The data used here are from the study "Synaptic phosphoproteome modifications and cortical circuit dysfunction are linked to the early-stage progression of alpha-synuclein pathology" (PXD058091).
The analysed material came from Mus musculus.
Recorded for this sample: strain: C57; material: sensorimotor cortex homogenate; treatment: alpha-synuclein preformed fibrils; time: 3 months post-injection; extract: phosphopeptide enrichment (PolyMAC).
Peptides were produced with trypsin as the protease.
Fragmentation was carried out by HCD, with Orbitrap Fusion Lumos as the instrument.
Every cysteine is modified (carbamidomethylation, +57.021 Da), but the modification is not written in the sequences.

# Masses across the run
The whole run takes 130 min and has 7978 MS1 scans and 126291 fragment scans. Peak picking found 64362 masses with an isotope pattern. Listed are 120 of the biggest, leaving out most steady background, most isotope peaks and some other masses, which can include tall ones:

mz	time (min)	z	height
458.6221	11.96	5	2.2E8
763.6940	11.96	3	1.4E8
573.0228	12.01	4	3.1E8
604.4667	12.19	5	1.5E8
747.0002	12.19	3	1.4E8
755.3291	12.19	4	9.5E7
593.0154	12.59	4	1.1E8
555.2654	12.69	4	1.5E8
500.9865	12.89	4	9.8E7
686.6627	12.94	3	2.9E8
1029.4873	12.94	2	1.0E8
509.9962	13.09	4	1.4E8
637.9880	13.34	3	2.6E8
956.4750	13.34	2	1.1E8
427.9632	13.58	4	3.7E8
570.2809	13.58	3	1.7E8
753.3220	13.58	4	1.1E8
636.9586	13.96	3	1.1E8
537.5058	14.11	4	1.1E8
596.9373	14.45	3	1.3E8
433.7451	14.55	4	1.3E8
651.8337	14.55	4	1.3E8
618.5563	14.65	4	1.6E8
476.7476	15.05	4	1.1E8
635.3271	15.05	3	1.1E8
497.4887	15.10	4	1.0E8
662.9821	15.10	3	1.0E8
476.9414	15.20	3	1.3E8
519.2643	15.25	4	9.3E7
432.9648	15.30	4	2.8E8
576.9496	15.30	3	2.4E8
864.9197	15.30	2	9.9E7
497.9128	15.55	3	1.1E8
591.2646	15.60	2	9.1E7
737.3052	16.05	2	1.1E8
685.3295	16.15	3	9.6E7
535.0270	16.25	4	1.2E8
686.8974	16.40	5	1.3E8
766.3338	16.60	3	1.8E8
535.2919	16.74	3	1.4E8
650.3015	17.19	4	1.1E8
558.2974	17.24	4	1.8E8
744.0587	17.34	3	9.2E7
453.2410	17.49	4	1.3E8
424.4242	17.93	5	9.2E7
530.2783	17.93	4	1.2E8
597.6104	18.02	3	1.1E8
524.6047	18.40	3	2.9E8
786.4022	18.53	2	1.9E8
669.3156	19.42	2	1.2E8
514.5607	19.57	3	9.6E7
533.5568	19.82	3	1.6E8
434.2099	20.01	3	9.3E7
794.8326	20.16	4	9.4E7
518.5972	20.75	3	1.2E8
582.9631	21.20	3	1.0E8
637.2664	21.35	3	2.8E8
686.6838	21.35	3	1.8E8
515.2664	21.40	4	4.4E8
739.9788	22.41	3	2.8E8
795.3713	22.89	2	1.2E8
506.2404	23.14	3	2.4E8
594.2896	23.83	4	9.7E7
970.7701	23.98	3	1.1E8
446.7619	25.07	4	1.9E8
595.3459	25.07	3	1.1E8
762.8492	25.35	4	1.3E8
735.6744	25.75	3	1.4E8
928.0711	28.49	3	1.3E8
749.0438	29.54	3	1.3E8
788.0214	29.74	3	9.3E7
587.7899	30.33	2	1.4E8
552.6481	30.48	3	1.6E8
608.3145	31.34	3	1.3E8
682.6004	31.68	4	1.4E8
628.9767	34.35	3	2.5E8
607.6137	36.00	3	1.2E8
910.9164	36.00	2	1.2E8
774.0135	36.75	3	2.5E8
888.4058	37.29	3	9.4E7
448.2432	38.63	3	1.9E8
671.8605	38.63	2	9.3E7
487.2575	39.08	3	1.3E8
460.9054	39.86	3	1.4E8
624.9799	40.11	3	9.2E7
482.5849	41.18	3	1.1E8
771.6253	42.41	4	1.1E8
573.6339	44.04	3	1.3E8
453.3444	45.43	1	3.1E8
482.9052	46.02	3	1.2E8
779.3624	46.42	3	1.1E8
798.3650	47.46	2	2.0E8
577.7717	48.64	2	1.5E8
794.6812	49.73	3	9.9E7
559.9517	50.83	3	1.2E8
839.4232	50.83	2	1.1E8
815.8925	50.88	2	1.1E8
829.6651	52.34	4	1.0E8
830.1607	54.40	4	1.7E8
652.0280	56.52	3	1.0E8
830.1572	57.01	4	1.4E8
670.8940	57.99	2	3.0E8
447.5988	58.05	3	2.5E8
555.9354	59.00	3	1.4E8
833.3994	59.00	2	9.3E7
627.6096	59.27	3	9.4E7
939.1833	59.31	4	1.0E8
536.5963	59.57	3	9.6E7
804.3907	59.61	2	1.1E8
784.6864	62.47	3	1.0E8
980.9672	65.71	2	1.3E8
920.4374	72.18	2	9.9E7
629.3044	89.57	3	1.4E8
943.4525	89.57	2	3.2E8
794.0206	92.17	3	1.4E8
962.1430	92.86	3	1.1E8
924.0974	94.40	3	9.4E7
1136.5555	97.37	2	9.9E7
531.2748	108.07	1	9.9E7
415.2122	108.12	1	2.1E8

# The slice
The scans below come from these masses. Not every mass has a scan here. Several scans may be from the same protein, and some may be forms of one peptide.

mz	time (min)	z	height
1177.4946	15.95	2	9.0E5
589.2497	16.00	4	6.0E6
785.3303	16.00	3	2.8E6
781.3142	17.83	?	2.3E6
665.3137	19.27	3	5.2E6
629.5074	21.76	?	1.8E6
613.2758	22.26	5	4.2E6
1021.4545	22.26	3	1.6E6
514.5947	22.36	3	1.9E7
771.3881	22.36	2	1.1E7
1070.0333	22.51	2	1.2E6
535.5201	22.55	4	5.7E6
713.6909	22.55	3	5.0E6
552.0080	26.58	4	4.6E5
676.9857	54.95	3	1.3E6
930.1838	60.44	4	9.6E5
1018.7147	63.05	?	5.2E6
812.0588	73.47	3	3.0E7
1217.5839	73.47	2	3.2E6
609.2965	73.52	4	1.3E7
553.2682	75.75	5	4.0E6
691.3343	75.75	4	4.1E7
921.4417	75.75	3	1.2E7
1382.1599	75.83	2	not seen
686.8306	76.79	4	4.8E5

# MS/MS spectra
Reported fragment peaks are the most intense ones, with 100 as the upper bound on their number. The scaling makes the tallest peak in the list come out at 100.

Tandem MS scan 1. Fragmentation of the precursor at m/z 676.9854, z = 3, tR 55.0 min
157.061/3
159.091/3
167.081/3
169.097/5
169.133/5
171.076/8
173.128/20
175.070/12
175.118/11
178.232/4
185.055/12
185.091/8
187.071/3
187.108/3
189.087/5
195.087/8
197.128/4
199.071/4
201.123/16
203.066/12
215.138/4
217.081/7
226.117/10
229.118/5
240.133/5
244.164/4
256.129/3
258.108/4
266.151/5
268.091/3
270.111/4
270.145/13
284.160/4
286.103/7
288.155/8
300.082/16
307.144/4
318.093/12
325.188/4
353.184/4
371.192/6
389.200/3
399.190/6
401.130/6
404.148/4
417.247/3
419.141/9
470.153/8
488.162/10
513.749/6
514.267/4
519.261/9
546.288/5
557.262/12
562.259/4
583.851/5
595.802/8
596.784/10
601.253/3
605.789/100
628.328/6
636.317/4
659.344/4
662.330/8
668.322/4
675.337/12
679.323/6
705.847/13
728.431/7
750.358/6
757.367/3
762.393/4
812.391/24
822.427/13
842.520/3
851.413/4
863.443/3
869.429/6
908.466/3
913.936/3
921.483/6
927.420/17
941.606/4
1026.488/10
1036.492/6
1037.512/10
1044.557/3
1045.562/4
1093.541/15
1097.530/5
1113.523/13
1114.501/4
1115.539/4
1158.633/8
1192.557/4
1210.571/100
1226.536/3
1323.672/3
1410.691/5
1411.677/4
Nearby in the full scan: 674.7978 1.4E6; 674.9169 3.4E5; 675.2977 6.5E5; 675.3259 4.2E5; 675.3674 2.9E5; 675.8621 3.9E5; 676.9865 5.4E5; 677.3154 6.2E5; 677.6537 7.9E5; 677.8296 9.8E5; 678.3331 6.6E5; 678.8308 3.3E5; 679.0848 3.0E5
Possible sequences:
1. DSDTSISIPSVDHEELER	99%
Peak assignments: 175.118 [y1] | 417.247 [y3] | 546.288 [y4] | 675.337 [y5] | 812.391 [y6] | 927.420 [y7] | 1026.488 [y8] | 513.749 [y8++] | 1113.523 [y9] | 557.262 [y9++] | 1210.571 [y10] | 605.789 [y10++] | 1323.672 [y11] | 662.330 [y11++] | 1410.691 [y12] | 705.847 [y12++] | 762.393 [y13++] | 913.936 [y16++] | 203.066 [b2] | 318.093 [b3] | 419.141 [b4] | 1192.557 [y10-H2O] | 596.784 [y10-H2O++] | 185.055 [b2-H2O] | 300.082 [b3-H2O] | 401.130 [b4-H2O] | 488.162 [b5-H2O] | 601.253 [b6-H2O] | 175.070 [a2] | 167.081 [int. PS-H2O] | 169.097 [int. SV-H2O] | 171.076 [int. TS-H2O] | 173.128 [int. SI-CO] | 185.091 [int. PS] | 187.108 [int. SV] | 189.087 [int. TS] | 199.071 [int. DT-H2O] | 201.123 [int. SI] | 217.081 [int. DT] | 266.151 [int. PSV-H2O] | 270.145 [int. SIS-H2O] | 284.160 [int. PSV] | 288.155 [int. SIS] | 399.190 [int. PSVD]

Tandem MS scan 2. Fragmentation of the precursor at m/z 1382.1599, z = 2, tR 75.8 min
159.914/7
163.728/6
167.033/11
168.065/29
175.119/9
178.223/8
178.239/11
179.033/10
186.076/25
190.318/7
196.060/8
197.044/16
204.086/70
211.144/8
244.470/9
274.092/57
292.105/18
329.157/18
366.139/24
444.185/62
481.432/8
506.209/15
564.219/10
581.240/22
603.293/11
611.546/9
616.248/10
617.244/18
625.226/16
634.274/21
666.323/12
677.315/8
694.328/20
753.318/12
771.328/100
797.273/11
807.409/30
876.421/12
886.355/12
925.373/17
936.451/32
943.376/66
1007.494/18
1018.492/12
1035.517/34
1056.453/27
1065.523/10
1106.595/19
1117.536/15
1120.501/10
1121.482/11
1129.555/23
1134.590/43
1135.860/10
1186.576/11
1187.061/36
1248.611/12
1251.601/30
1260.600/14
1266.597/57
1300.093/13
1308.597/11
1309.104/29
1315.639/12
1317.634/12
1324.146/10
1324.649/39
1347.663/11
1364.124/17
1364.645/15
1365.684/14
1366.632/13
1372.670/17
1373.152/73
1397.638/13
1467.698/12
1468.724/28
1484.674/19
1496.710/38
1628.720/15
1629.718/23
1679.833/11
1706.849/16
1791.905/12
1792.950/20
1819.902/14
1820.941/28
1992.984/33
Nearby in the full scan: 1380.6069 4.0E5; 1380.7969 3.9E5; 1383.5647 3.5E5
Possible sequences:
1. DGRDHIIEVVGSSMPLIGDHQDEDK via the M+1 peak	99%
Peak assignments: 506.209 [y4] | 634.274 [y5] | 771.328 [y6] | 886.355 [y7] | 943.376 [y8] | 1056.453 [y9] | 1266.597 [y11] | 1397.638 [y12] | 1484.674 [y13] | 1628.720 [y15] | 1324.146 [y24++] | 329.157 [b3] | 444.185 [b4] | 581.240 [b5] | 694.328 [b6] | 807.409 [b7] | 936.451 [b8] | 1035.517 [b9] | 1134.590 [b10] | 1365.684 [b13] | 1496.710 [b14] | 1706.849 [b16] | 1186.576 [b22++] | 1308.597 [b24++] | 616.248 [y5-H2O] | 617.244 [y5-NH3] | 753.318 [y6-H2O] | 925.373 [y8-H2O] | 1315.639 [y24-NH3++] | 564.219 [b5-NH3] | 1018.492 [b9-NH3] | 1347.663 [b13-H2O] | 1300.093 [b24-NH3++] | 1106.595 [a10] | 1468.724 [a14] | 1372.670 [precursor-H2O++] | 1373.152 [precursor-NH3++] | 211.144 [int. PL] | 1309.104 [b24++ isotope] | 1324.649 [y24++ isotope] | 1629.718 [y15 isotope]

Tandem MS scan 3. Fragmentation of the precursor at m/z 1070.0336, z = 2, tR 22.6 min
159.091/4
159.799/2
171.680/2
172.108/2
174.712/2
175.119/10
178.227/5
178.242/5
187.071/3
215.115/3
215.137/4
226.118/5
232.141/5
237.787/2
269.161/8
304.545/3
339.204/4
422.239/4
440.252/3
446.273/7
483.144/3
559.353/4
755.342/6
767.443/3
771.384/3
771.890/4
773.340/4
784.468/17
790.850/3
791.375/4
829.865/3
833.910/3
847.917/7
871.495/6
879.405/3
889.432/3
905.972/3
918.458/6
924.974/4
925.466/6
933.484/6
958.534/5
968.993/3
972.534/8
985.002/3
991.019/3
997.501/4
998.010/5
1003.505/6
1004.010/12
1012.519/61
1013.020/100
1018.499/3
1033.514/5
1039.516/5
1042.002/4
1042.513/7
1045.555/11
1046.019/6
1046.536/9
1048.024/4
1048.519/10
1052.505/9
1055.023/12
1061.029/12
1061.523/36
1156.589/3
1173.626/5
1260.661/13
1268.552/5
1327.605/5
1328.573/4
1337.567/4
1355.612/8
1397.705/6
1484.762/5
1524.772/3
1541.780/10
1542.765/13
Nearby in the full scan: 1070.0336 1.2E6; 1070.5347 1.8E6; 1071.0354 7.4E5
Possible sequences:
1. DASPGR[+14.0157]GSHSQSSSPGALTLGR	85%
Peak assignments: 175.119 [y1] | 232.141 [y2] | 446.273 [y4] | 559.353 [y5] | 784.468 [y8] | 871.495 [y9] | 958.534 [y10] | 1045.555 [y11] | 1173.626 [y12] | 1260.661 [y13] | 1397.705 [y14] | 1484.762 [y15] | 1541.780 [y16] | 771.384 [y16++] | 933.484 [y19++] | 1012.519 [y21++] | 187.071 [b2] | 879.405 [b9] | 1268.552 [b13] | 1355.612 [b14] | 755.342 [b16++] | 790.850 [b17++] | 215.115 [y2-NH3] | 767.443 [y8-NH3] | 1156.589 [y12-NH3] | 847.917 [y17-NH3++] | 924.974 [y19-NH3++] | 1003.505 [y21-H2O++] | 1004.010 [y21-NH3++] | 1337.567 [b14-H2O] | 1327.605 [a14] | 1061.029 [precursor-H2O++] | 1061.523 [precursor-NH3++] | 215.137 [int. LT] | 226.118 [int. PGA] | 339.204 [int. PGAL] | 440.252 [int. PGALT] | 771.890 [y16++ isotope] | 1013.020 [y21++ isotope]

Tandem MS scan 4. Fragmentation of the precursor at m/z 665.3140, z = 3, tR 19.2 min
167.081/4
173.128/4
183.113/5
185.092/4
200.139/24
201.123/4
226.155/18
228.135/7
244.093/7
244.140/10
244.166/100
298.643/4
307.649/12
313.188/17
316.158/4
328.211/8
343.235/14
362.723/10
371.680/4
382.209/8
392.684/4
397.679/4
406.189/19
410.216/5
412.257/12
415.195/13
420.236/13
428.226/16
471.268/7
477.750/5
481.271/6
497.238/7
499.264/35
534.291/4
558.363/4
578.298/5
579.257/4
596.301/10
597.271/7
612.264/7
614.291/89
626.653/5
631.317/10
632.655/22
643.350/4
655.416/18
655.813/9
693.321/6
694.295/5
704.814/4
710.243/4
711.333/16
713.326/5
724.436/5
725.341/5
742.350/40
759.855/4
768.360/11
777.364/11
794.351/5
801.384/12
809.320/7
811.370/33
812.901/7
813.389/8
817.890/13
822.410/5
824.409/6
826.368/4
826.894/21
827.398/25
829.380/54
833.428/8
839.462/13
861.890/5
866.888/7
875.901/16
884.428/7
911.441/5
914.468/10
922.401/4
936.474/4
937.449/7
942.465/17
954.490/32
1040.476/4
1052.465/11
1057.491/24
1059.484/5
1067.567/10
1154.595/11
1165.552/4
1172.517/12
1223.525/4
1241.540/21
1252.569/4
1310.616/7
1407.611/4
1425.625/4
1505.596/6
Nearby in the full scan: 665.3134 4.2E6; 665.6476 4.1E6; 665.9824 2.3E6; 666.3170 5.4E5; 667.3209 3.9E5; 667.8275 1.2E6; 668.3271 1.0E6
Possible sequences:
1. RSPSADQSLDDS[+79.9663]PSKVPK	99%
Peak assignments: 244.166 [y2] | 343.235 [y3] | 558.363 [y5] | 655.416 [y6] | 328.211 [y6++] | 822.410 [y7] | 937.449 [y8] | 1052.465 [y9] | 1165.552 [y10] | 244.140 [b2] | 428.226 [b4] | 499.264 [b5] | 614.291 [b6] | 307.649 [b6++] | 742.350 [b7] | 371.680 [b7++] | 829.380 [b8] | 415.195 [b8++] | 942.465 [b9] | 1057.491 [b10] | 1172.517 [b11] | 226.155 [y2-H2O] | 724.436 [y7-H3PO4] | 362.723 [y7-H3PO4++] | 839.462 [y8-H3PO4] | 420.236 [y8-H3PO4++] | 954.490 [y9-H3PO4] | 477.750 [y9-H3PO4++] | 1067.567 [y10-H3PO4] | 534.291 [y10-H3PO4++] | 410.216 [b4-H2O] | 298.643 [b6-H2O++] | 811.370 [b8-H2O] | 406.189 [b8-H2O++] | 1040.476 [b10-NH3] | 1241.540 [b12-H3PO4] | 1425.625 [b14-H3PO4] | 1505.596 [b14-H2O] | 777.364 [b15-H3PO4++] | 826.894 [b16-H3PO4++] | 866.888 [b16-H2O++] | 471.268 [a5] | 801.384 [a8] | 914.468 [a9] | 632.655 [precursor-H3PO4+++] | 167.081 [int. SP-H2O] | 173.128 [int. SL-CO] | 183.113 [int. SL-H2O] | 185.092 [int. SP] | 201.123 [int. SL] | 244.093 [int. DQ] | 313.188 [int. PSK] | 412.257 [int. PSKV] | 827.398 [b16-H3PO4++ isotope]

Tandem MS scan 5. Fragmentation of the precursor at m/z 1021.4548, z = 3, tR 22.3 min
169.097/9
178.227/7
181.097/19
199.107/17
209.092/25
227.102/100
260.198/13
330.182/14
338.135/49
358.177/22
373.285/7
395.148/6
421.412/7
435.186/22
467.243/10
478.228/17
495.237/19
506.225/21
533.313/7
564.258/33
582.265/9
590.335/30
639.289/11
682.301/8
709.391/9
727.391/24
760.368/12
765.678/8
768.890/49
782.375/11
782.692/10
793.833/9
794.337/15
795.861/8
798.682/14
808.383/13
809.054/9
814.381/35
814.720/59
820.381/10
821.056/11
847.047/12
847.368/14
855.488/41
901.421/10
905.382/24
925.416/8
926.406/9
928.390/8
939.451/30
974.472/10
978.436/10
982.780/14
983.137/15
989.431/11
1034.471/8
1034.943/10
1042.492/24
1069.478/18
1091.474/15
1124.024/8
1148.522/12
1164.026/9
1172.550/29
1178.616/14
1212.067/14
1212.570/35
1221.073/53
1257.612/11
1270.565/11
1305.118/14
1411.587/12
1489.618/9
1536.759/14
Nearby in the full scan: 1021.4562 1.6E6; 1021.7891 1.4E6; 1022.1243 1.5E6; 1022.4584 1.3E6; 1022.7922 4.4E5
Possible sequences:
1. EPEPAPPYHS[+79.9663]PEDSRDHADKHGCIIK	99%
Peak assignments: 260.198 [y2] | 373.285 [y3] | 533.313 [y4] | 590.335 [y5] | 727.391 [y6] | 855.488 [y7] | 1178.616 [y10] | 1536.759 [y13] | 768.890 [y13++] | 939.451 [y16++] | 1091.474 [y18++] | 978.436 [y25+++] | 227.102 [b2] | 760.368 [y13-NH3++] | 1042.492 [y18-H3PO4++] | 1124.024 [y19-H3PO4++] | 1172.550 [y20-H3PO4++] | 1221.073 [y21-H3PO4++] | 1305.118 [y23-H3PO4++] | 209.092 [b2-H2O] | 338.135 [b3-H2O] | 435.186 [b4-H2O] | 506.225 [b5-H2O] | 199.107 [a2] | 169.097 [int. PA] | 358.177 [int. PPY] | 495.237 [int. PPYH]

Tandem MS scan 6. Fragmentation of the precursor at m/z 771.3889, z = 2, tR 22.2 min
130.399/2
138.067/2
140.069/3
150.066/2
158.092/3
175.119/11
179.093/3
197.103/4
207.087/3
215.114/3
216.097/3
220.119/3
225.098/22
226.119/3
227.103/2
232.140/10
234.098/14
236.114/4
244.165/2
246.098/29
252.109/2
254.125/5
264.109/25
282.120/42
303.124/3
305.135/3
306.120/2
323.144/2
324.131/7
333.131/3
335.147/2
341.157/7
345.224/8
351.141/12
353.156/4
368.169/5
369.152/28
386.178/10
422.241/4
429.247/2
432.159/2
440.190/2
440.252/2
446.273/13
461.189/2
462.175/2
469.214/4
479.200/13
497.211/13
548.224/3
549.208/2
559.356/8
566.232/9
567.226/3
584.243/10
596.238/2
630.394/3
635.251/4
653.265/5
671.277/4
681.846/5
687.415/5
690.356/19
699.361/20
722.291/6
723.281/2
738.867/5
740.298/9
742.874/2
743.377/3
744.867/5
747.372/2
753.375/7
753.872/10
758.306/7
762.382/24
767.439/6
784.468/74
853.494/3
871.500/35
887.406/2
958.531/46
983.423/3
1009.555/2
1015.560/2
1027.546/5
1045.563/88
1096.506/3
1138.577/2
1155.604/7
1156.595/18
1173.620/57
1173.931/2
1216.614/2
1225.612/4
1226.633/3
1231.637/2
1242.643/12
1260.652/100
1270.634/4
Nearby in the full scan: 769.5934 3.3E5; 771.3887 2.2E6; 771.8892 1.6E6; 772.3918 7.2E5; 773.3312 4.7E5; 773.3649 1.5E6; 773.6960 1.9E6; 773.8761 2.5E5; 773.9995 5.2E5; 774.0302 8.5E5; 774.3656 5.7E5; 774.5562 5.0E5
Compared with scan 3, this peptide measures about 597.29 Da lighter. Recurring here: scan 3's y4, y5, y8, y9, y10, y11, y12 and y13. Moved by the same mass: that scan's b9 to 282.120 (b3 here), b13 to 671.277 (b7 here), b14 to 758.306 (b8 here).
Possible sequences:
1. GSHSQSSSPGALTLGR	99%
Peak assignments: 175.119 [y1] | 232.140 [y2] | 345.224 [y3] | 446.273 [y4] | 559.356 [y5] | 630.394 [y6] | 687.415 [y7] | 784.468 [y8] | 871.500 [y9] | 958.531 [y10] | 1045.563 [y11] | 1173.620 [y12] | 1260.652 [y13] | 699.361 [y14++] | 742.874 [y15++] | 282.120 [b3] | 369.152 [b4] | 497.211 [b5] | 584.243 [b6] | 671.277 [b7] | 758.306 [b8] | 983.423 [b11] | 1096.506 [b12] | 158.092 [y1-NH3] | 215.114 [y2-NH3] | 429.247 [y4-NH3] | 767.439 [y8-NH3] | 853.494 [y9-H2O] | 1027.546 [y11-H2O] | 1155.604 [y12-H2O] | 1156.595 [y12-NH3] | 1242.643 [y13-H2O] | 690.356 [y14-H2O++] | 264.109 [b3-H2O] | 351.141 [b4-H2O] | 479.200 [b5-H2O] | 566.232 [b6-H2O] | 653.265 [b7-H2O] | 740.298 [b8-H2O] | 254.125 [a3] | 341.157 [a4] | 469.214 [a5] | 762.382 [precursor-H2O++] | 197.103 [int. SH-CO] | 207.087 [int. SH-H2O] | 216.097 [int. SQ] | 225.098 [int. SH] | 226.119 [int. PGA] | 335.147 [int. HSQ-H2O] | 353.156 [int. HSQ] | 440.190 [int. SHSQ] | 440.252 [int. PGALT] | 743.377 [y15++ isotope]

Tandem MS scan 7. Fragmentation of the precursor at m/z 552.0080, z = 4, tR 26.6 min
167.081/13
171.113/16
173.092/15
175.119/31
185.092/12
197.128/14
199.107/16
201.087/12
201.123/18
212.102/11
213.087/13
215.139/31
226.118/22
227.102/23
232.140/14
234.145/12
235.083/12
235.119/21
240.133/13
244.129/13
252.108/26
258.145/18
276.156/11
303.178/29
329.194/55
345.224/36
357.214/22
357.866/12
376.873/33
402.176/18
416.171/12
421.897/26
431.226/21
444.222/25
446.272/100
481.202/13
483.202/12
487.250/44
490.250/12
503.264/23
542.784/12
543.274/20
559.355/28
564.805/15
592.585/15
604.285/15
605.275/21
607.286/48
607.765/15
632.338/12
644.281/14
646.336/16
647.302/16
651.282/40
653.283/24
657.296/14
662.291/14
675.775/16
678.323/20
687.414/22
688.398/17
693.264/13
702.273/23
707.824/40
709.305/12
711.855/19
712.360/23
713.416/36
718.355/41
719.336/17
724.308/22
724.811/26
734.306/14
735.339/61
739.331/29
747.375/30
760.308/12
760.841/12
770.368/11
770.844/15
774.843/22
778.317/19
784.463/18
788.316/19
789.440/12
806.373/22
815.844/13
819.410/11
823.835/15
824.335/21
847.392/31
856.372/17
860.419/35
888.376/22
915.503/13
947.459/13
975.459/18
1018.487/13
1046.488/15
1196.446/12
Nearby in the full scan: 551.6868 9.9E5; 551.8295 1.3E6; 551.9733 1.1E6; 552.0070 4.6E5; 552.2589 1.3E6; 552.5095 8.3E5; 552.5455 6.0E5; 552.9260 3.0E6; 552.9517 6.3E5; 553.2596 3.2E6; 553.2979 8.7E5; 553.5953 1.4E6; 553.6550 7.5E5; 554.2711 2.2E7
Against scan 3, this peptide measures about 65.95 Da heavier. The peaks in common include scan 3's y1, y2, y4, y5 and y8. Moved by the same mass, divided by the ion's charge: scan 3's b16++ to 788.316, b17++ to 823.835.
Possible sequences:
1. DAS[+79.9663]PGRGSHSQSSSPGALTLGR	50%
2. DASPGRGS[+79.9663]HSQSSSPGALTLGR	10%
3. DASPGRGSHS[+79.9663]QSSSPGALTLGR	10%
4. DASPGRGSHSQSSS[+79.9663]PGALTLGR	5%
These differ only in where the modification sits.
Peak assignments (top candidate): 175.119 [y1] | 232.140 [y2] | 345.224 [y3] | 446.272 [y4] | 559.355 [y5] | 687.414 [y7] | 784.463 [y8] | 788.316 [b16++] | 823.835 [b17++] | 662.291 [b14-H3PO4++] | 702.273 [b14-H2O++] | 739.331 [b16-H3PO4++] | 774.843 [b17-H3PO4++] | 824.335 [b17++ isotope]
Likely interfering peptide: IFRDGEEAGAYDGPR (3+), giving 329.194 [y3] | 444.222 [y4] | 607.286 [y5] | 678.323 [y6] | 718.355 [b6] | 735.339 [y7] | 806.373 [y8] | 847.392 [b7] | 1046.488 [b10]

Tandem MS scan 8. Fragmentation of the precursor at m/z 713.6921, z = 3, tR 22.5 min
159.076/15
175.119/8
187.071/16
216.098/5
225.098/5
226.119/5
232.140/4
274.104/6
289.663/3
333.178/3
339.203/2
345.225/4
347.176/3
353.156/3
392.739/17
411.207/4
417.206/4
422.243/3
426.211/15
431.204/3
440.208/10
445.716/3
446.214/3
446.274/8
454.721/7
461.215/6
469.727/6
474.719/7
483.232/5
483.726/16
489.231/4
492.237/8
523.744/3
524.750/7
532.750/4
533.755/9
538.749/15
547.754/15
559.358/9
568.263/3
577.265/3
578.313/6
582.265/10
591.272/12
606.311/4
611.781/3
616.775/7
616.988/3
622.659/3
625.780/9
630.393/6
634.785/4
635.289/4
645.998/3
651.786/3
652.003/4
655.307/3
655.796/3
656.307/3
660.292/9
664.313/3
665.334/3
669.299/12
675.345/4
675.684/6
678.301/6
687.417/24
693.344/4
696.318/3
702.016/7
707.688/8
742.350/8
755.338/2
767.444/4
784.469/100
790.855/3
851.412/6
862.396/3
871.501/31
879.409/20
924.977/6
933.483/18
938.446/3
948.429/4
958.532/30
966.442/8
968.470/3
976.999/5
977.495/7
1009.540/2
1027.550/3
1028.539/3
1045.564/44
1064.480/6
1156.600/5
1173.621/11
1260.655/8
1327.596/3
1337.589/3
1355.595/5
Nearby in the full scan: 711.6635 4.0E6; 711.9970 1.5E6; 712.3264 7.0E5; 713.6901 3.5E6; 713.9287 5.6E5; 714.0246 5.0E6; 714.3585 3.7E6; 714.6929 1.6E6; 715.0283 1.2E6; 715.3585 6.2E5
Same neutral mass as scan 3, at another charge and at about the same time. Shared peaks include scan 3's y5, y8, y9, y10, y11, y12, y13 and y19++.
Possible sequences:
1. DASPGR[+14.0157]GSHSQSSSPGALTLGR	85%
Peak assignments: 175.119 [y1] | 232.140 [y2] | 345.225 [y3] | 446.274 [y4] | 559.358 [y5] | 630.393 [y6] | 687.417 [y7] | 784.469 [y8] | 392.739 [y8++] | 871.501 [y9] | 958.532 [y10] | 1045.564 [y11] | 1173.621 [y12] | 1260.655 [y13] | 933.483 [y19++] | 622.659 [y19+++] | 976.999 [y20++] | 675.345 [y21+++] | 187.071 [b2] | 274.104 [b3] | 742.350 [b8] | 879.409 [b9] | 440.208 [b9++] | 966.442 [b10] | 483.726 [b10++] | 547.754 [b11++] | 591.272 [b12++] | 634.785 [b13++] | 1355.595 [b14] | 678.301 [b14++] | 755.338 [b16++] | 790.855 [b17++] | 767.444 [y8-NH3] | 1027.550 [y11-H2O] | 1028.539 [y11-NH3] | 1156.600 [y12-NH3] | 578.313 [y12-H2O++] | 924.977 [y19-NH3++] | 431.204 [b9-H2O++] | 948.429 [b10-H2O] | 474.719 [b10-H2O++] | 538.749 [b11-H2O++] | 582.265 [b12-H2O++] | 625.780 [b13-H2O++] | 1337.589 [b14-H2O] | 669.299 [b14-H2O++] | 159.076 [a2] | 851.412 [a9] | 938.446 [a10] | 1327.596 [a14] | 707.688 [precursor-H2O+++] | 216.098 [int. SQ] | 225.098 [int. SH] | 226.119 [int. PGA] | 339.203 [int. PGAL] | 353.156 [int. HSQ] | 606.311 [int. PGR[+14.0157]GSH] | 635.289 [b13++ isotope] | 675.684 [y21+++ isotope] | 977.495 [y20++ isotope]

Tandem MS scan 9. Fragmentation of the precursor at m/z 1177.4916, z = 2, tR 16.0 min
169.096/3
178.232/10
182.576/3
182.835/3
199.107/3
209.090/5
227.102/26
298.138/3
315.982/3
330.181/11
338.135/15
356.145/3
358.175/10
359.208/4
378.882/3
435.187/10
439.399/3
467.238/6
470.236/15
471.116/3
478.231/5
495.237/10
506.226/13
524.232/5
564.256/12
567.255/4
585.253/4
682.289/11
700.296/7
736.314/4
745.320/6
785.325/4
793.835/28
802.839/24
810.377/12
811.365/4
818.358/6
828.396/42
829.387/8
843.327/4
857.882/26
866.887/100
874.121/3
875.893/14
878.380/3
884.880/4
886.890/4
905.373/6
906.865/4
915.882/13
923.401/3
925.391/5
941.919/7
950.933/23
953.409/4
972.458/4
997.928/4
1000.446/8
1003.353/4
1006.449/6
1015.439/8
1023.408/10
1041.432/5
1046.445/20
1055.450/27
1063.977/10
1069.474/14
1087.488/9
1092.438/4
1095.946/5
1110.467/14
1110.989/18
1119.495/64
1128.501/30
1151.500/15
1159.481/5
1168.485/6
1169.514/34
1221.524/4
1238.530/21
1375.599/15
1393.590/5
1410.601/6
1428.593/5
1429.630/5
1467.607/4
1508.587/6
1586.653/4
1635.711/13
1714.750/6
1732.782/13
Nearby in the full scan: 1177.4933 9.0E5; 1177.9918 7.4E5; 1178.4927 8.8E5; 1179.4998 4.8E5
Compared with scan 5, this peptide measures about 708.37 Da lighter. Shared peaks include scan 5's b2. Shifted by that mass: that scan's y10 to 470.236 (y4 here), y13 to 828.396 (y7 here).
Possible sequences:
1. EPEPAPPYHS[+79.9663]PEDSRDHADK	99%
Peak assignments: 470.236 [y4] | 585.253 [y5] | 828.396 [y7] | 1169.514 [y10] | 915.882 [y15++] | 227.102 [b2] | 356.145 [b3] | 524.232 [b5] | 567.255 [y5-H2O] | 810.377 [y7-H2O] | 811.365 [y7-NH3] | 1055.450 [y9-NH3] | 1151.500 [y10-H2O] | 1238.530 [y11-H3PO4] | 1375.599 [y12-H3PO4] | 1635.711 [y14-H3PO4] | 818.358 [y14-H3PO4++] | 1732.782 [y15-H3PO4] | 866.887 [y15-H3PO4++] | 906.865 [y15-H2O++] | 950.933 [y17-H3PO4++] | 1015.439 [y18-H3PO4++] | 1063.977 [y19-H3PO4++] | 209.090 [b2-H2O] | 338.135 [b3-H2O] | 435.187 [b4-H2O] | 506.226 [b5-H2O] | 1000.446 [b9-H2O] | 1087.488 [b10-H3PO4] | 1428.593 [b13-H3PO4] | 1508.587 [b13-H2O] | 997.928 [b18-H3PO4++] | 199.107 [a2] | 1128.501 [precursor-H3PO4++] | 1168.485 [precursor-H2O++] | 169.096 [int. PA] | 298.138 [int. EPA] | 358.175 [int. PPY] | 495.237 [int. PPYH]

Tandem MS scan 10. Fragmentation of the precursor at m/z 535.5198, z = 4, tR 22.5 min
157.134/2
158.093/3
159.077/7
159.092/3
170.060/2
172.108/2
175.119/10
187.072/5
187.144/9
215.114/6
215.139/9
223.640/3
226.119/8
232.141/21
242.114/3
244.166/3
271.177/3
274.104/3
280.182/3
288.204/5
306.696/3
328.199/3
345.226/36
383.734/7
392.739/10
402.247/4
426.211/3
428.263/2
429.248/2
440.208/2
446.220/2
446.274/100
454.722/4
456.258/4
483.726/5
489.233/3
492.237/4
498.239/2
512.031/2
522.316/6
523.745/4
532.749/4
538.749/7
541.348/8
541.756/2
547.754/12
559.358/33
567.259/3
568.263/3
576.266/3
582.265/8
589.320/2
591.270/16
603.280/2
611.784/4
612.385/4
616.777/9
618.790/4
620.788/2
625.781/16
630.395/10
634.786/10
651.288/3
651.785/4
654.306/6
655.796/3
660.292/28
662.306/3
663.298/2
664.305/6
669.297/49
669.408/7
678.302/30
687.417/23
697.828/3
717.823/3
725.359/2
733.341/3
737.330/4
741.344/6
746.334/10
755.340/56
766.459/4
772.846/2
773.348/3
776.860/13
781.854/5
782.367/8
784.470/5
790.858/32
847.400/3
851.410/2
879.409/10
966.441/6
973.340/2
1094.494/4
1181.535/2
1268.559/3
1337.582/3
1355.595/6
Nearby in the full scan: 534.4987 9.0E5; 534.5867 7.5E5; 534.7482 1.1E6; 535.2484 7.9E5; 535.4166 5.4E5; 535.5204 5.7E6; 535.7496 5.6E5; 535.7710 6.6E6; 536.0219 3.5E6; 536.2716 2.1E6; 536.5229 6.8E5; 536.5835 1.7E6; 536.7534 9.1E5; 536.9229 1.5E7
The same neutral mass as scan 3, in a different charge state and at about the same time. Recurring here: that scan's b14, b16++, b17++, y1, y2, y4, y5 and y8.
Possible sequences:
1. DASPGR[+14.0157]GSHSQSSSPGALTLGR	80%
Peak assignments: 175.119 [y1] | 232.141 [y2] | 345.226 [y3] | 446.274 [y4] | 223.640 [y4++] | 559.358 [y5] | 280.182 [y5++] | 630.395 [y6] | 687.417 [y7] | 784.470 [y8] | 392.739 [y8++] | 187.072 [b2] | 274.104 [b3] | 879.409 [b9] | 440.208 [b9++] | 966.441 [b10] | 483.726 [b10++] | 1094.494 [b11] | 547.754 [b11++] | 1181.535 [b12] | 591.270 [b12++] | 1268.559 [b13] | 634.786 [b13++] | 1355.595 [b14] | 678.302 [b14++] | 755.340 [b16++] | 790.858 [b17++] | 847.400 [b18++] | 158.093 [y1-NH3] | 215.114 [y2-NH3] | 328.199 [y3-NH3] | 428.263 [y4-H2O] | 429.248 [y4-NH3] | 541.348 [y5-H2O] | 271.177 [y5-H2O++] | 612.385 [y6-H2O] | 306.696 [y6-H2O++] | 669.408 [y7-H2O] | 766.459 [y8-H2O] | 383.734 [y8-H2O++] | 538.749 [b11-H2O++] | 582.265 [b12-H2O++] | 625.781 [b13-H2O++] | 1337.582 [b14-H2O] | 669.297 [b14-H2O++] | 717.823 [b15-H2O++] | 746.334 [b16-H2O++] | 781.854 [b17-H2O++] | 159.077 [a2] | 851.410 [a9] | 187.144 [int. LT-CO] | 215.139 [int. LT] | 226.119 [int. PGA] | 242.114 [int. SPG]

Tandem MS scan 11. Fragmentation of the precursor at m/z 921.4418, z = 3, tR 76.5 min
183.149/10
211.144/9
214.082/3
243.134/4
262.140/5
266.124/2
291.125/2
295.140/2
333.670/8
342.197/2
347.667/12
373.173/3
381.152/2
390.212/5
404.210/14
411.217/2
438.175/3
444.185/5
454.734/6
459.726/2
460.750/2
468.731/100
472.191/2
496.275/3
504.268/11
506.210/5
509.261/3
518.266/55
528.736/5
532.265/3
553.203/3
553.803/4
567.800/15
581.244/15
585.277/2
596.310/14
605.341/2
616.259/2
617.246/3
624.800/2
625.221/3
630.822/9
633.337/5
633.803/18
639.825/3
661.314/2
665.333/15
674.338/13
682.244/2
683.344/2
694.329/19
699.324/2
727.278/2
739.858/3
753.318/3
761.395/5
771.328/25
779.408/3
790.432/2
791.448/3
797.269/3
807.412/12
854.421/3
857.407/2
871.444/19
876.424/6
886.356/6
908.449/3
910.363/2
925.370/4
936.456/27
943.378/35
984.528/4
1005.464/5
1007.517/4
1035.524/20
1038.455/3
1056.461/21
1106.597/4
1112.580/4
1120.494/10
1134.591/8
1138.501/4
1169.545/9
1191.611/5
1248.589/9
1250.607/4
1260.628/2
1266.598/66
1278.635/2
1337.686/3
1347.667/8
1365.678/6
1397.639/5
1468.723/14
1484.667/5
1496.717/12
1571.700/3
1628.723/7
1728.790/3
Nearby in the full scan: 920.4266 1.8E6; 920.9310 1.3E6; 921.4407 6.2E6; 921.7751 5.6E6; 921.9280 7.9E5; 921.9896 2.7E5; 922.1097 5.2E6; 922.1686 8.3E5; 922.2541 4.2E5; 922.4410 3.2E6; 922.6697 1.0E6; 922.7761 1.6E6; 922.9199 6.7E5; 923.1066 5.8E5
Possible sequences:
1. DGRDHIIEVVGSSMPLIGDHQDEDK	99%
Peak assignments: 262.140 [y2] | 506.210 [y4] | 771.328 [y6] | 886.356 [y7] | 943.378 [y8] | 472.191 [y8++] | 1056.461 [y9] | 528.736 [y9++] | 1169.545 [y10] | 585.277 [y10++] | 1266.598 [y11] | 633.803 [y11++] | 1397.639 [y12] | 699.324 [y12++] | 1484.667 [y13] | 1571.700 [y14] | 1628.723 [y15] | 444.185 [b4] | 581.244 [b5] | 291.125 [b5++] | 694.329 [b6] | 347.667 [b6++] | 807.412 [b7] | 404.210 [b7++] | 936.456 [b8] | 468.731 [b8++] | 1035.524 [b9] | 518.266 [b9++] | 1134.591 [b10] | 567.800 [b10++] | 1191.611 [b11] | 596.310 [b11++] | 1278.635 [b12] | 639.825 [b12++] | 1365.678 [b13] | 683.344 [b13++] | 1496.717 [b14] | 373.173 [y3-H2O] | 616.259 [y5-H2O] | 617.246 [y5-NH3] | 753.318 [y6-H2O] | 925.370 [y8-H2O] | 1038.455 [y9-H2O] | 1248.589 [y11-H2O] | 624.800 [y11-H2O++] | 214.082 [b4-NH3++] | 459.726 [b8-H2O++] | 509.261 [b9-H2O++] | 1260.628 [b12-H2O] | 630.822 [b12-H2O++] | 1347.667 [b13-H2O] | 674.338 [b13-H2O++] | 739.858 [b14-H2O++] | 1106.597 [a10] | 1337.686 [a13] | 1468.723 [a14] | 183.149 [int. PL-CO] | 211.144 [int. PL] | 243.134 [int. IE] | 266.124 [int. HQ] | 381.152 [int. DHQ] | 438.175 [int. GDHQ] | 496.275 [int. PLIGD] | 633.337 [int. PLIGDH]

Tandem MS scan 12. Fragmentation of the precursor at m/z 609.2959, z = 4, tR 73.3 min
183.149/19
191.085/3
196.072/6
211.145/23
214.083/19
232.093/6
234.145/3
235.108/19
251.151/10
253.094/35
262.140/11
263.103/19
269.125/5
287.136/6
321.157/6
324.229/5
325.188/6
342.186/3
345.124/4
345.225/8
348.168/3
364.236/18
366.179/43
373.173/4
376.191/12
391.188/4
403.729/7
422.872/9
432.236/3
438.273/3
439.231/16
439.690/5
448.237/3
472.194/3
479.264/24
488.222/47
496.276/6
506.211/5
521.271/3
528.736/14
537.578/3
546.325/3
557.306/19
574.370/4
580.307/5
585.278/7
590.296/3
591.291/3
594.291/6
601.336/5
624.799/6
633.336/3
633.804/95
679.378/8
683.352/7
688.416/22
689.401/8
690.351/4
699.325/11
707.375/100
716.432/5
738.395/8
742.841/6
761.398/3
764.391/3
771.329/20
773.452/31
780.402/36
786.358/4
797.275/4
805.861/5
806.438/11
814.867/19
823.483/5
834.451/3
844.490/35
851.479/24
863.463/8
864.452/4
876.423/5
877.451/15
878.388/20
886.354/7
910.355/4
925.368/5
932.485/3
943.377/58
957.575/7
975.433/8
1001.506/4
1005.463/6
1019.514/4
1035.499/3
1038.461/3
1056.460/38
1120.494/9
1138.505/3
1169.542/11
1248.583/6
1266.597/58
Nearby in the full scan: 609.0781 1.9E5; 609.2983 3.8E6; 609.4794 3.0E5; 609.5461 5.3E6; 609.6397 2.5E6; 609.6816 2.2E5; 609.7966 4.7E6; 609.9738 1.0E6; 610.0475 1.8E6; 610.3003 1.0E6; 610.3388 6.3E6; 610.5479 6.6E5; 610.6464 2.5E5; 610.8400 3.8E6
Compared with scan 11, this peptide measures about 328.15 Da lighter. The peaks in common include that scan's y8++, y9, y9++, y10, y10++, y11, y11++ and y12++. Moved by the same mass: scan 11's b5 to 253.094 (b2 here), b6 to 366.179 (b3 here), b7 to 479.264 (b4 here), b9 to 707.375 (b6 here), b10 to 806.438 (b7 here).
Possible sequences:
1. DHIIEVVGSSMPLIGDHQDEDK	99%
Peak assignments: 262.140 [y2] | 391.188 [y3] | 506.211 [y4] | 771.329 [y6] | 886.354 [y7] | 943.377 [y8] | 472.194 [y8++] | 1056.460 [y9] | 528.736 [y9++] | 1169.542 [y10] | 585.278 [y10++] | 1266.597 [y11] | 633.804 [y11++] | 422.872 [y11+++] | 699.325 [y12++] | 742.841 [y13++] | 786.358 [y14++] | 814.867 [y15++] | 253.094 [b2] | 366.179 [b3] | 479.264 [b4] | 707.375 [b6] | 806.438 [b7] | 403.729 [b7++] | 863.463 [b8] | 432.236 [b8++] | 373.173 [y3-H2O] | 925.368 [y8-H2O] | 1038.461 [y9-H2O] | 1248.583 [y11-H2O] | 624.799 [y11-H2O++] | 805.861 [y15-H2O++] | 348.168 [b3-H2O] | 590.296 [b5-H2O] | 932.485 [b9-H2O] | 1019.514 [b10-H2O] | 679.378 [a6] | 183.149 [int. PL-CO] | 211.145 [int. PL] | 214.083 [int. GSS-H2O] | 232.093 [int. GSS] | 251.151 [int. HI] | 324.229 [int. PLI] | 342.186 [int. MPL] | 364.236 [int. HII] | 496.276 [int. PLIGD] | 633.336 [int. PLIGDH]

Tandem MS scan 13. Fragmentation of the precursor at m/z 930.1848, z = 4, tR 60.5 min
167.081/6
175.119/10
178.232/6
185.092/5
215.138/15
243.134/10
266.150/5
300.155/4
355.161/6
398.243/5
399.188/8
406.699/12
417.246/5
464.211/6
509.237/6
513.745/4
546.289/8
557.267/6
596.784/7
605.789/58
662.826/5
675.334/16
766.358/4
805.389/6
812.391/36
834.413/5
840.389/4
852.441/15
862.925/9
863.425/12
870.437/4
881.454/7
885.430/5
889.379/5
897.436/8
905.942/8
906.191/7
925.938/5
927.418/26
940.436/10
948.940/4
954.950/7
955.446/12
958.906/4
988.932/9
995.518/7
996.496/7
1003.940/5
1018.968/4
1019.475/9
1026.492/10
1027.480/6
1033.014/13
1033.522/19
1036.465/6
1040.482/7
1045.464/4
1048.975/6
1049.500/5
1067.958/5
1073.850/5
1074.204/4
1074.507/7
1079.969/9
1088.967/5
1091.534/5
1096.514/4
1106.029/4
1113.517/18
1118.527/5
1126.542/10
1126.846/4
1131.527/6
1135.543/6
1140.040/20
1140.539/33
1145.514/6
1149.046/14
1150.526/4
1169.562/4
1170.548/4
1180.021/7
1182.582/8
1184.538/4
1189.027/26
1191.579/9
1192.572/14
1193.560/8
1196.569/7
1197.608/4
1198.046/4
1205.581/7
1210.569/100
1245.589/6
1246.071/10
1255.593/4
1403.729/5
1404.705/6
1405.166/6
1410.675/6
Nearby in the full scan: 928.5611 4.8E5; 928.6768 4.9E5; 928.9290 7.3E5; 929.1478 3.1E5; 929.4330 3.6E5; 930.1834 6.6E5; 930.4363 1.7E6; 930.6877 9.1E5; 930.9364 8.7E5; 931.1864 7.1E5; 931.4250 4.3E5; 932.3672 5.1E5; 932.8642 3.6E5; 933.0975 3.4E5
Possible sequences:
1. LEGTPACRPSEAALRDS[+79.9663]DTSISIPSVDHEELER	35%
2. LEGT[+79.9663]PACRPSEAALRDSDTSISIPSVDHEELER	35%
3. LEGTPACRPS[+79.9663]EAALRDSDTSISIPSVDHEELER	25%
These differ only in where the modification sits.
Peak assignments (top candidate): 175.119 [y1] | 417.246 [y3] | 546.289 [y4] | 675.334 [y5] | 812.391 [y6] | 406.699 [y6++] | 927.418 [y7] | 464.211 [y7++] | 1026.492 [y8] | 513.745 [y8++] | 1113.517 [y9] | 557.267 [y9++] | 1210.569 [y10] | 605.789 [y10++] | 1410.675 [y12] | 243.134 [b2] | 300.155 [b3] | 885.430 [b8] | 862.925 [b16++] | 1003.940 [b18++] | 1198.046 [b22++] | 1192.572 [y10-H2O] | 1193.560 [y10-NH3] | 596.784 [y10-H2O++] | 988.932 [y17-NH3++] | 897.436 [b17-H3PO4++] | 954.950 [b18-H3PO4++] | 1045.464 [b19-H2O++] | 1048.975 [b20-H3PO4++] | 1088.967 [b20-H2O++] | 1145.514 [b21-H2O++] | 1149.046 [b22-H3PO4++] | 1189.027 [b22-H2O++] | 1205.581 [b23-H3PO4++] | 1246.071 [b23-NH3++] | 215.138 [a2] | 925.938 [precursor-NH3++++] | 167.081 [int. PS-H2O] | 185.092 [int. PS] | 399.188 [int. PSVD] | 509.237 [int. HEEL] | 863.425 [b16++ isotope] | 955.446 [b18-H3PO4++ isotope]

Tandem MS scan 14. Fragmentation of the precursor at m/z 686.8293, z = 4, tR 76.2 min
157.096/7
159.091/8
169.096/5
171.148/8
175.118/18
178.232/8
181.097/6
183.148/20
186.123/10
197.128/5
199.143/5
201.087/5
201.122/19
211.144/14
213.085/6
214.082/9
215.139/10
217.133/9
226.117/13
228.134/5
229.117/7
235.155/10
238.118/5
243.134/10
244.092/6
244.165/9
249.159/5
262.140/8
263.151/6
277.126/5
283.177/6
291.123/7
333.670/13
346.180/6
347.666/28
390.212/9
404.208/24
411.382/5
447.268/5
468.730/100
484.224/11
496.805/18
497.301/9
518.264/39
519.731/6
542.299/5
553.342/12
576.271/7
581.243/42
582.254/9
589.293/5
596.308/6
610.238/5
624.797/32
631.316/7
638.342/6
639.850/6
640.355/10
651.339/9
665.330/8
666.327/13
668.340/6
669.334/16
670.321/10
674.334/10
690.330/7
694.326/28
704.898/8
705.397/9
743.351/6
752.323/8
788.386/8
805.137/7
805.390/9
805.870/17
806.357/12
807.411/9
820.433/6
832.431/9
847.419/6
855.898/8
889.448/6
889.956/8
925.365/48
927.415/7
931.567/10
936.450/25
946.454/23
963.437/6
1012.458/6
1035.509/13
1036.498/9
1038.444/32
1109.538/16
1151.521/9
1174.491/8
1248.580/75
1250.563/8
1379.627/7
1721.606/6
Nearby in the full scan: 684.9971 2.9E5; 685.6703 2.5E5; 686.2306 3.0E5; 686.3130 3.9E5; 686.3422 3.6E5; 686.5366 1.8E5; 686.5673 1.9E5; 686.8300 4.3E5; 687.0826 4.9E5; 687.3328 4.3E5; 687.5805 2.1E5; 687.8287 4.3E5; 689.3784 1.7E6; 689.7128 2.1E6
Possible sequences:
1. DGRDHIIEVVGSSMPLIGDHQD[-18.0106]EDK	30%
2. DGRDHIIEVVGSSMPLIGD[-18.0106]HQDEDK	25%
3. DGRDHIIEVVGSSMPLIGDHQDE[-18.0106]DK	20%
4. DGRDHIIEVVGSSMPLIGDHQDED[-18.0106]K	10%
These differ only in where the modification sits.
Peak assignments (top candidate): 262.140 [y2] | 925.365 [y8] | 1038.444 [y9] | 519.731 [y9++] | 1151.521 [y10] | 576.271 [y10++] | 1248.580 [y11] | 624.797 [y11++] | 1379.627 [y12] | 805.870 [y15++] | 581.243 [b5] | 291.123 [b5++] | 694.326 [b6] | 347.666 [b6++] | 807.411 [b7] | 404.208 [b7++] | 936.450 [b8] | 468.730 [b8++] | 1035.509 [b9] | 518.264 [b9++] | 596.308 [b11++] | 214.082 [b4-NH3++] | 631.316 [b12-NH3++] | 674.334 [b13-H2O++] | 788.386 [b15-H2O++] | 666.327 [a6] | 157.096 [int. VG] | 171.148 [int. VV-CO] | 183.148 [int. PL-CO] | 199.143 [int. VV] | 201.122 [int. EV-CO] | 211.144 [int. PL] | 215.139 [int. IE-CO] | 229.117 [int. EV] | 243.134 [int. IE]

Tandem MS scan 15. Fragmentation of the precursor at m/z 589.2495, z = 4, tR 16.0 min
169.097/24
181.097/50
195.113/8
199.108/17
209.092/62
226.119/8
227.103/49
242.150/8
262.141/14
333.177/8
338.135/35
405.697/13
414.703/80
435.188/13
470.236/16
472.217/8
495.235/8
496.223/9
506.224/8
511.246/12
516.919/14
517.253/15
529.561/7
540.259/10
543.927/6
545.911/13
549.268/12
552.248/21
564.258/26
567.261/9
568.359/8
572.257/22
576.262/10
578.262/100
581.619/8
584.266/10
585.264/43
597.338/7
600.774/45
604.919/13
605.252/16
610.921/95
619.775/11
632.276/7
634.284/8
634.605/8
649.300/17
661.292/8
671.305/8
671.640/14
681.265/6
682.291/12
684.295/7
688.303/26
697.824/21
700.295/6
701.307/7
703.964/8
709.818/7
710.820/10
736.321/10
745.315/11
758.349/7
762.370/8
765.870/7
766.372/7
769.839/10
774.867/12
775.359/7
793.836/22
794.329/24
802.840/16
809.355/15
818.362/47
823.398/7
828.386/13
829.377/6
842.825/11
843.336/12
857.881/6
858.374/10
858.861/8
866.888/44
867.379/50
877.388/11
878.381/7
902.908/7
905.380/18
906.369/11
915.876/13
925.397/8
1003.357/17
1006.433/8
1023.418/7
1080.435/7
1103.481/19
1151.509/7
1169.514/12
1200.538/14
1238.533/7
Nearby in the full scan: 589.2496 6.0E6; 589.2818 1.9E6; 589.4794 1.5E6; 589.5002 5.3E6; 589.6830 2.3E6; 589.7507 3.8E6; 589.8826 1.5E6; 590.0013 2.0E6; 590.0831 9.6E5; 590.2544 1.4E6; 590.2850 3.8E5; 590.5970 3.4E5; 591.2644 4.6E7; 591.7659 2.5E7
The same neutral mass as scan 9, at another charge and at about the same time. Shared peaks include that scan's b2, y4, y5, y10 and y15++.
Possible sequences:
1. EPEPAPPYHS[+79.9663]PEDSRDHADK	99%
Peak assignments: 262.141 [y2] | 333.177 [y3] | 470.236 [y4] | 585.264 [y5] | 414.703 [y7++] | 472.217 [y8++] | 1169.514 [y10] | 915.876 [y15++] | 610.921 [y15+++] | 634.605 [y16+++] | 227.103 [b2] | 405.697 [y7-H2O++] | 1151.509 [y10-H2O] | 576.262 [y10-H2O++] | 1238.533 [y11-H3PO4] | 619.775 [y11-H3PO4++] | 688.303 [y12-H3PO4++] | 769.839 [y13-H3PO4++] | 818.362 [y14-H3PO4++] | 866.888 [y15-H3PO4++] | 209.092 [b2-H2O] | 338.135 [b3-H2O] | 435.188 [b4-H2O] | 506.224 [b5-H2O] | 199.108 [a2] | 169.097 [int. PA] | 195.113 [int. PP] | 495.235 [int. PPYH] | 496.223 [int. SRDH] | 700.295 [int. PEDSRD]

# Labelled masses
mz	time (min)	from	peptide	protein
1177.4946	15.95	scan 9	EPEPAPPYHS[+79.9663]PEDSRDHADK	Kcnq2 (or a close relative)
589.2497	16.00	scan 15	EPEPAPPYHS[+79.9663]PEDSRDHADK	Kcnq2 (or a close relative)
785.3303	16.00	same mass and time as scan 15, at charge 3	EPEPAPPYHS[+79.9663]PEDSRDHADK	Kcnq2 (or a close relative)
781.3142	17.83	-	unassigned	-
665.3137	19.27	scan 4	RSPSADQSLDDS[+79.9663]PSKVPK	Kcnq2 (or a close relative)
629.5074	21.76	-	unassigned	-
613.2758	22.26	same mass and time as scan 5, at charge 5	EPEPAPPYHS[+79.9663]PEDSRDHADKHGCIIK	Kcnq2 (or a close relative)
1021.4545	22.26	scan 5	EPEPAPPYHS[+79.9663]PEDSRDHADKHGCIIK	Kcnq2 (or a close relative)
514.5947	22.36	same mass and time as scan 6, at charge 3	GSHSQSSSPGALTLGR	Syn1
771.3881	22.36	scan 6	GSHSQSSSPGALTLGR	Syn1
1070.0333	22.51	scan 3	DASPGR[+14.0157]GSHSQSSSPGALTLGR	Syn1
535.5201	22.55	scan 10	DASPGR[+14.0157]GSHSQSSSPGALTLGR (uncertain)	Syn1, if the peptide is right
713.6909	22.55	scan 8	DASPGR[+14.0157]GSHSQSSSPGALTLGR	Syn1
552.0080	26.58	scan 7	DAS[+79.9663]PGRGSHSQSSSPGALTLGR (uncertain)	Syn1, if the peptide is right
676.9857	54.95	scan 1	DSDTSISIPSVDHEELER	Kcnq2 (or a close relative)
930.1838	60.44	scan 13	LEGTPACRPSEAALRDS[+79.9663]DTSISIPSVDHEELER (site uncertain)	Kcnq2 (or a close relative)
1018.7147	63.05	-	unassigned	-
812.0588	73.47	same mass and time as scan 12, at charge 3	DHIIEVVGSSMPLIGDHQDEDK	Syn1
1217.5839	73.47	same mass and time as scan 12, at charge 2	DHIIEVVGSSMPLIGDHQDEDK	Syn1
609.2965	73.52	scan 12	DHIIEVVGSSMPLIGDHQDEDK	Syn1
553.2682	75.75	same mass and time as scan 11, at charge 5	DGRDHIIEVVGSSMPLIGDHQDEDK	Syn1
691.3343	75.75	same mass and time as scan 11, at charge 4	DGRDHIIEVVGSSMPLIGDHQDEDK	Syn1
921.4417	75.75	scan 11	DGRDHIIEVVGSSMPLIGDHQDEDK	Syn1
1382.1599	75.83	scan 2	DGRDHIIEVVGSSMPLIGDHQDEDK via the M+1 peak	Syn1
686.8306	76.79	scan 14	DGRDHIIEVVGSSMPLIGDHQD[-18.0106]EDK (site uncertain)	Syn1

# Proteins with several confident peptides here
- Scans 1, 4, 5, 9, 13 and 15: 5 peptides of Isoform 12 of Potassium voltage-gated channel subfamily KQT member 2 (Kcnq2, Q9Z351-12). These scans cover residues 465-482, 664-689 and 766-798 of its 870 residues. Each could also come from a close relative.
- Scans 2, 3, 6, 8, 11, 12 and 14: 4 peptides of Synapsin-1 (Syn1, O88935). These scans cover residues 379-403 and 425-446 of its 706 residues. Scans 7 and 10 may belong here too.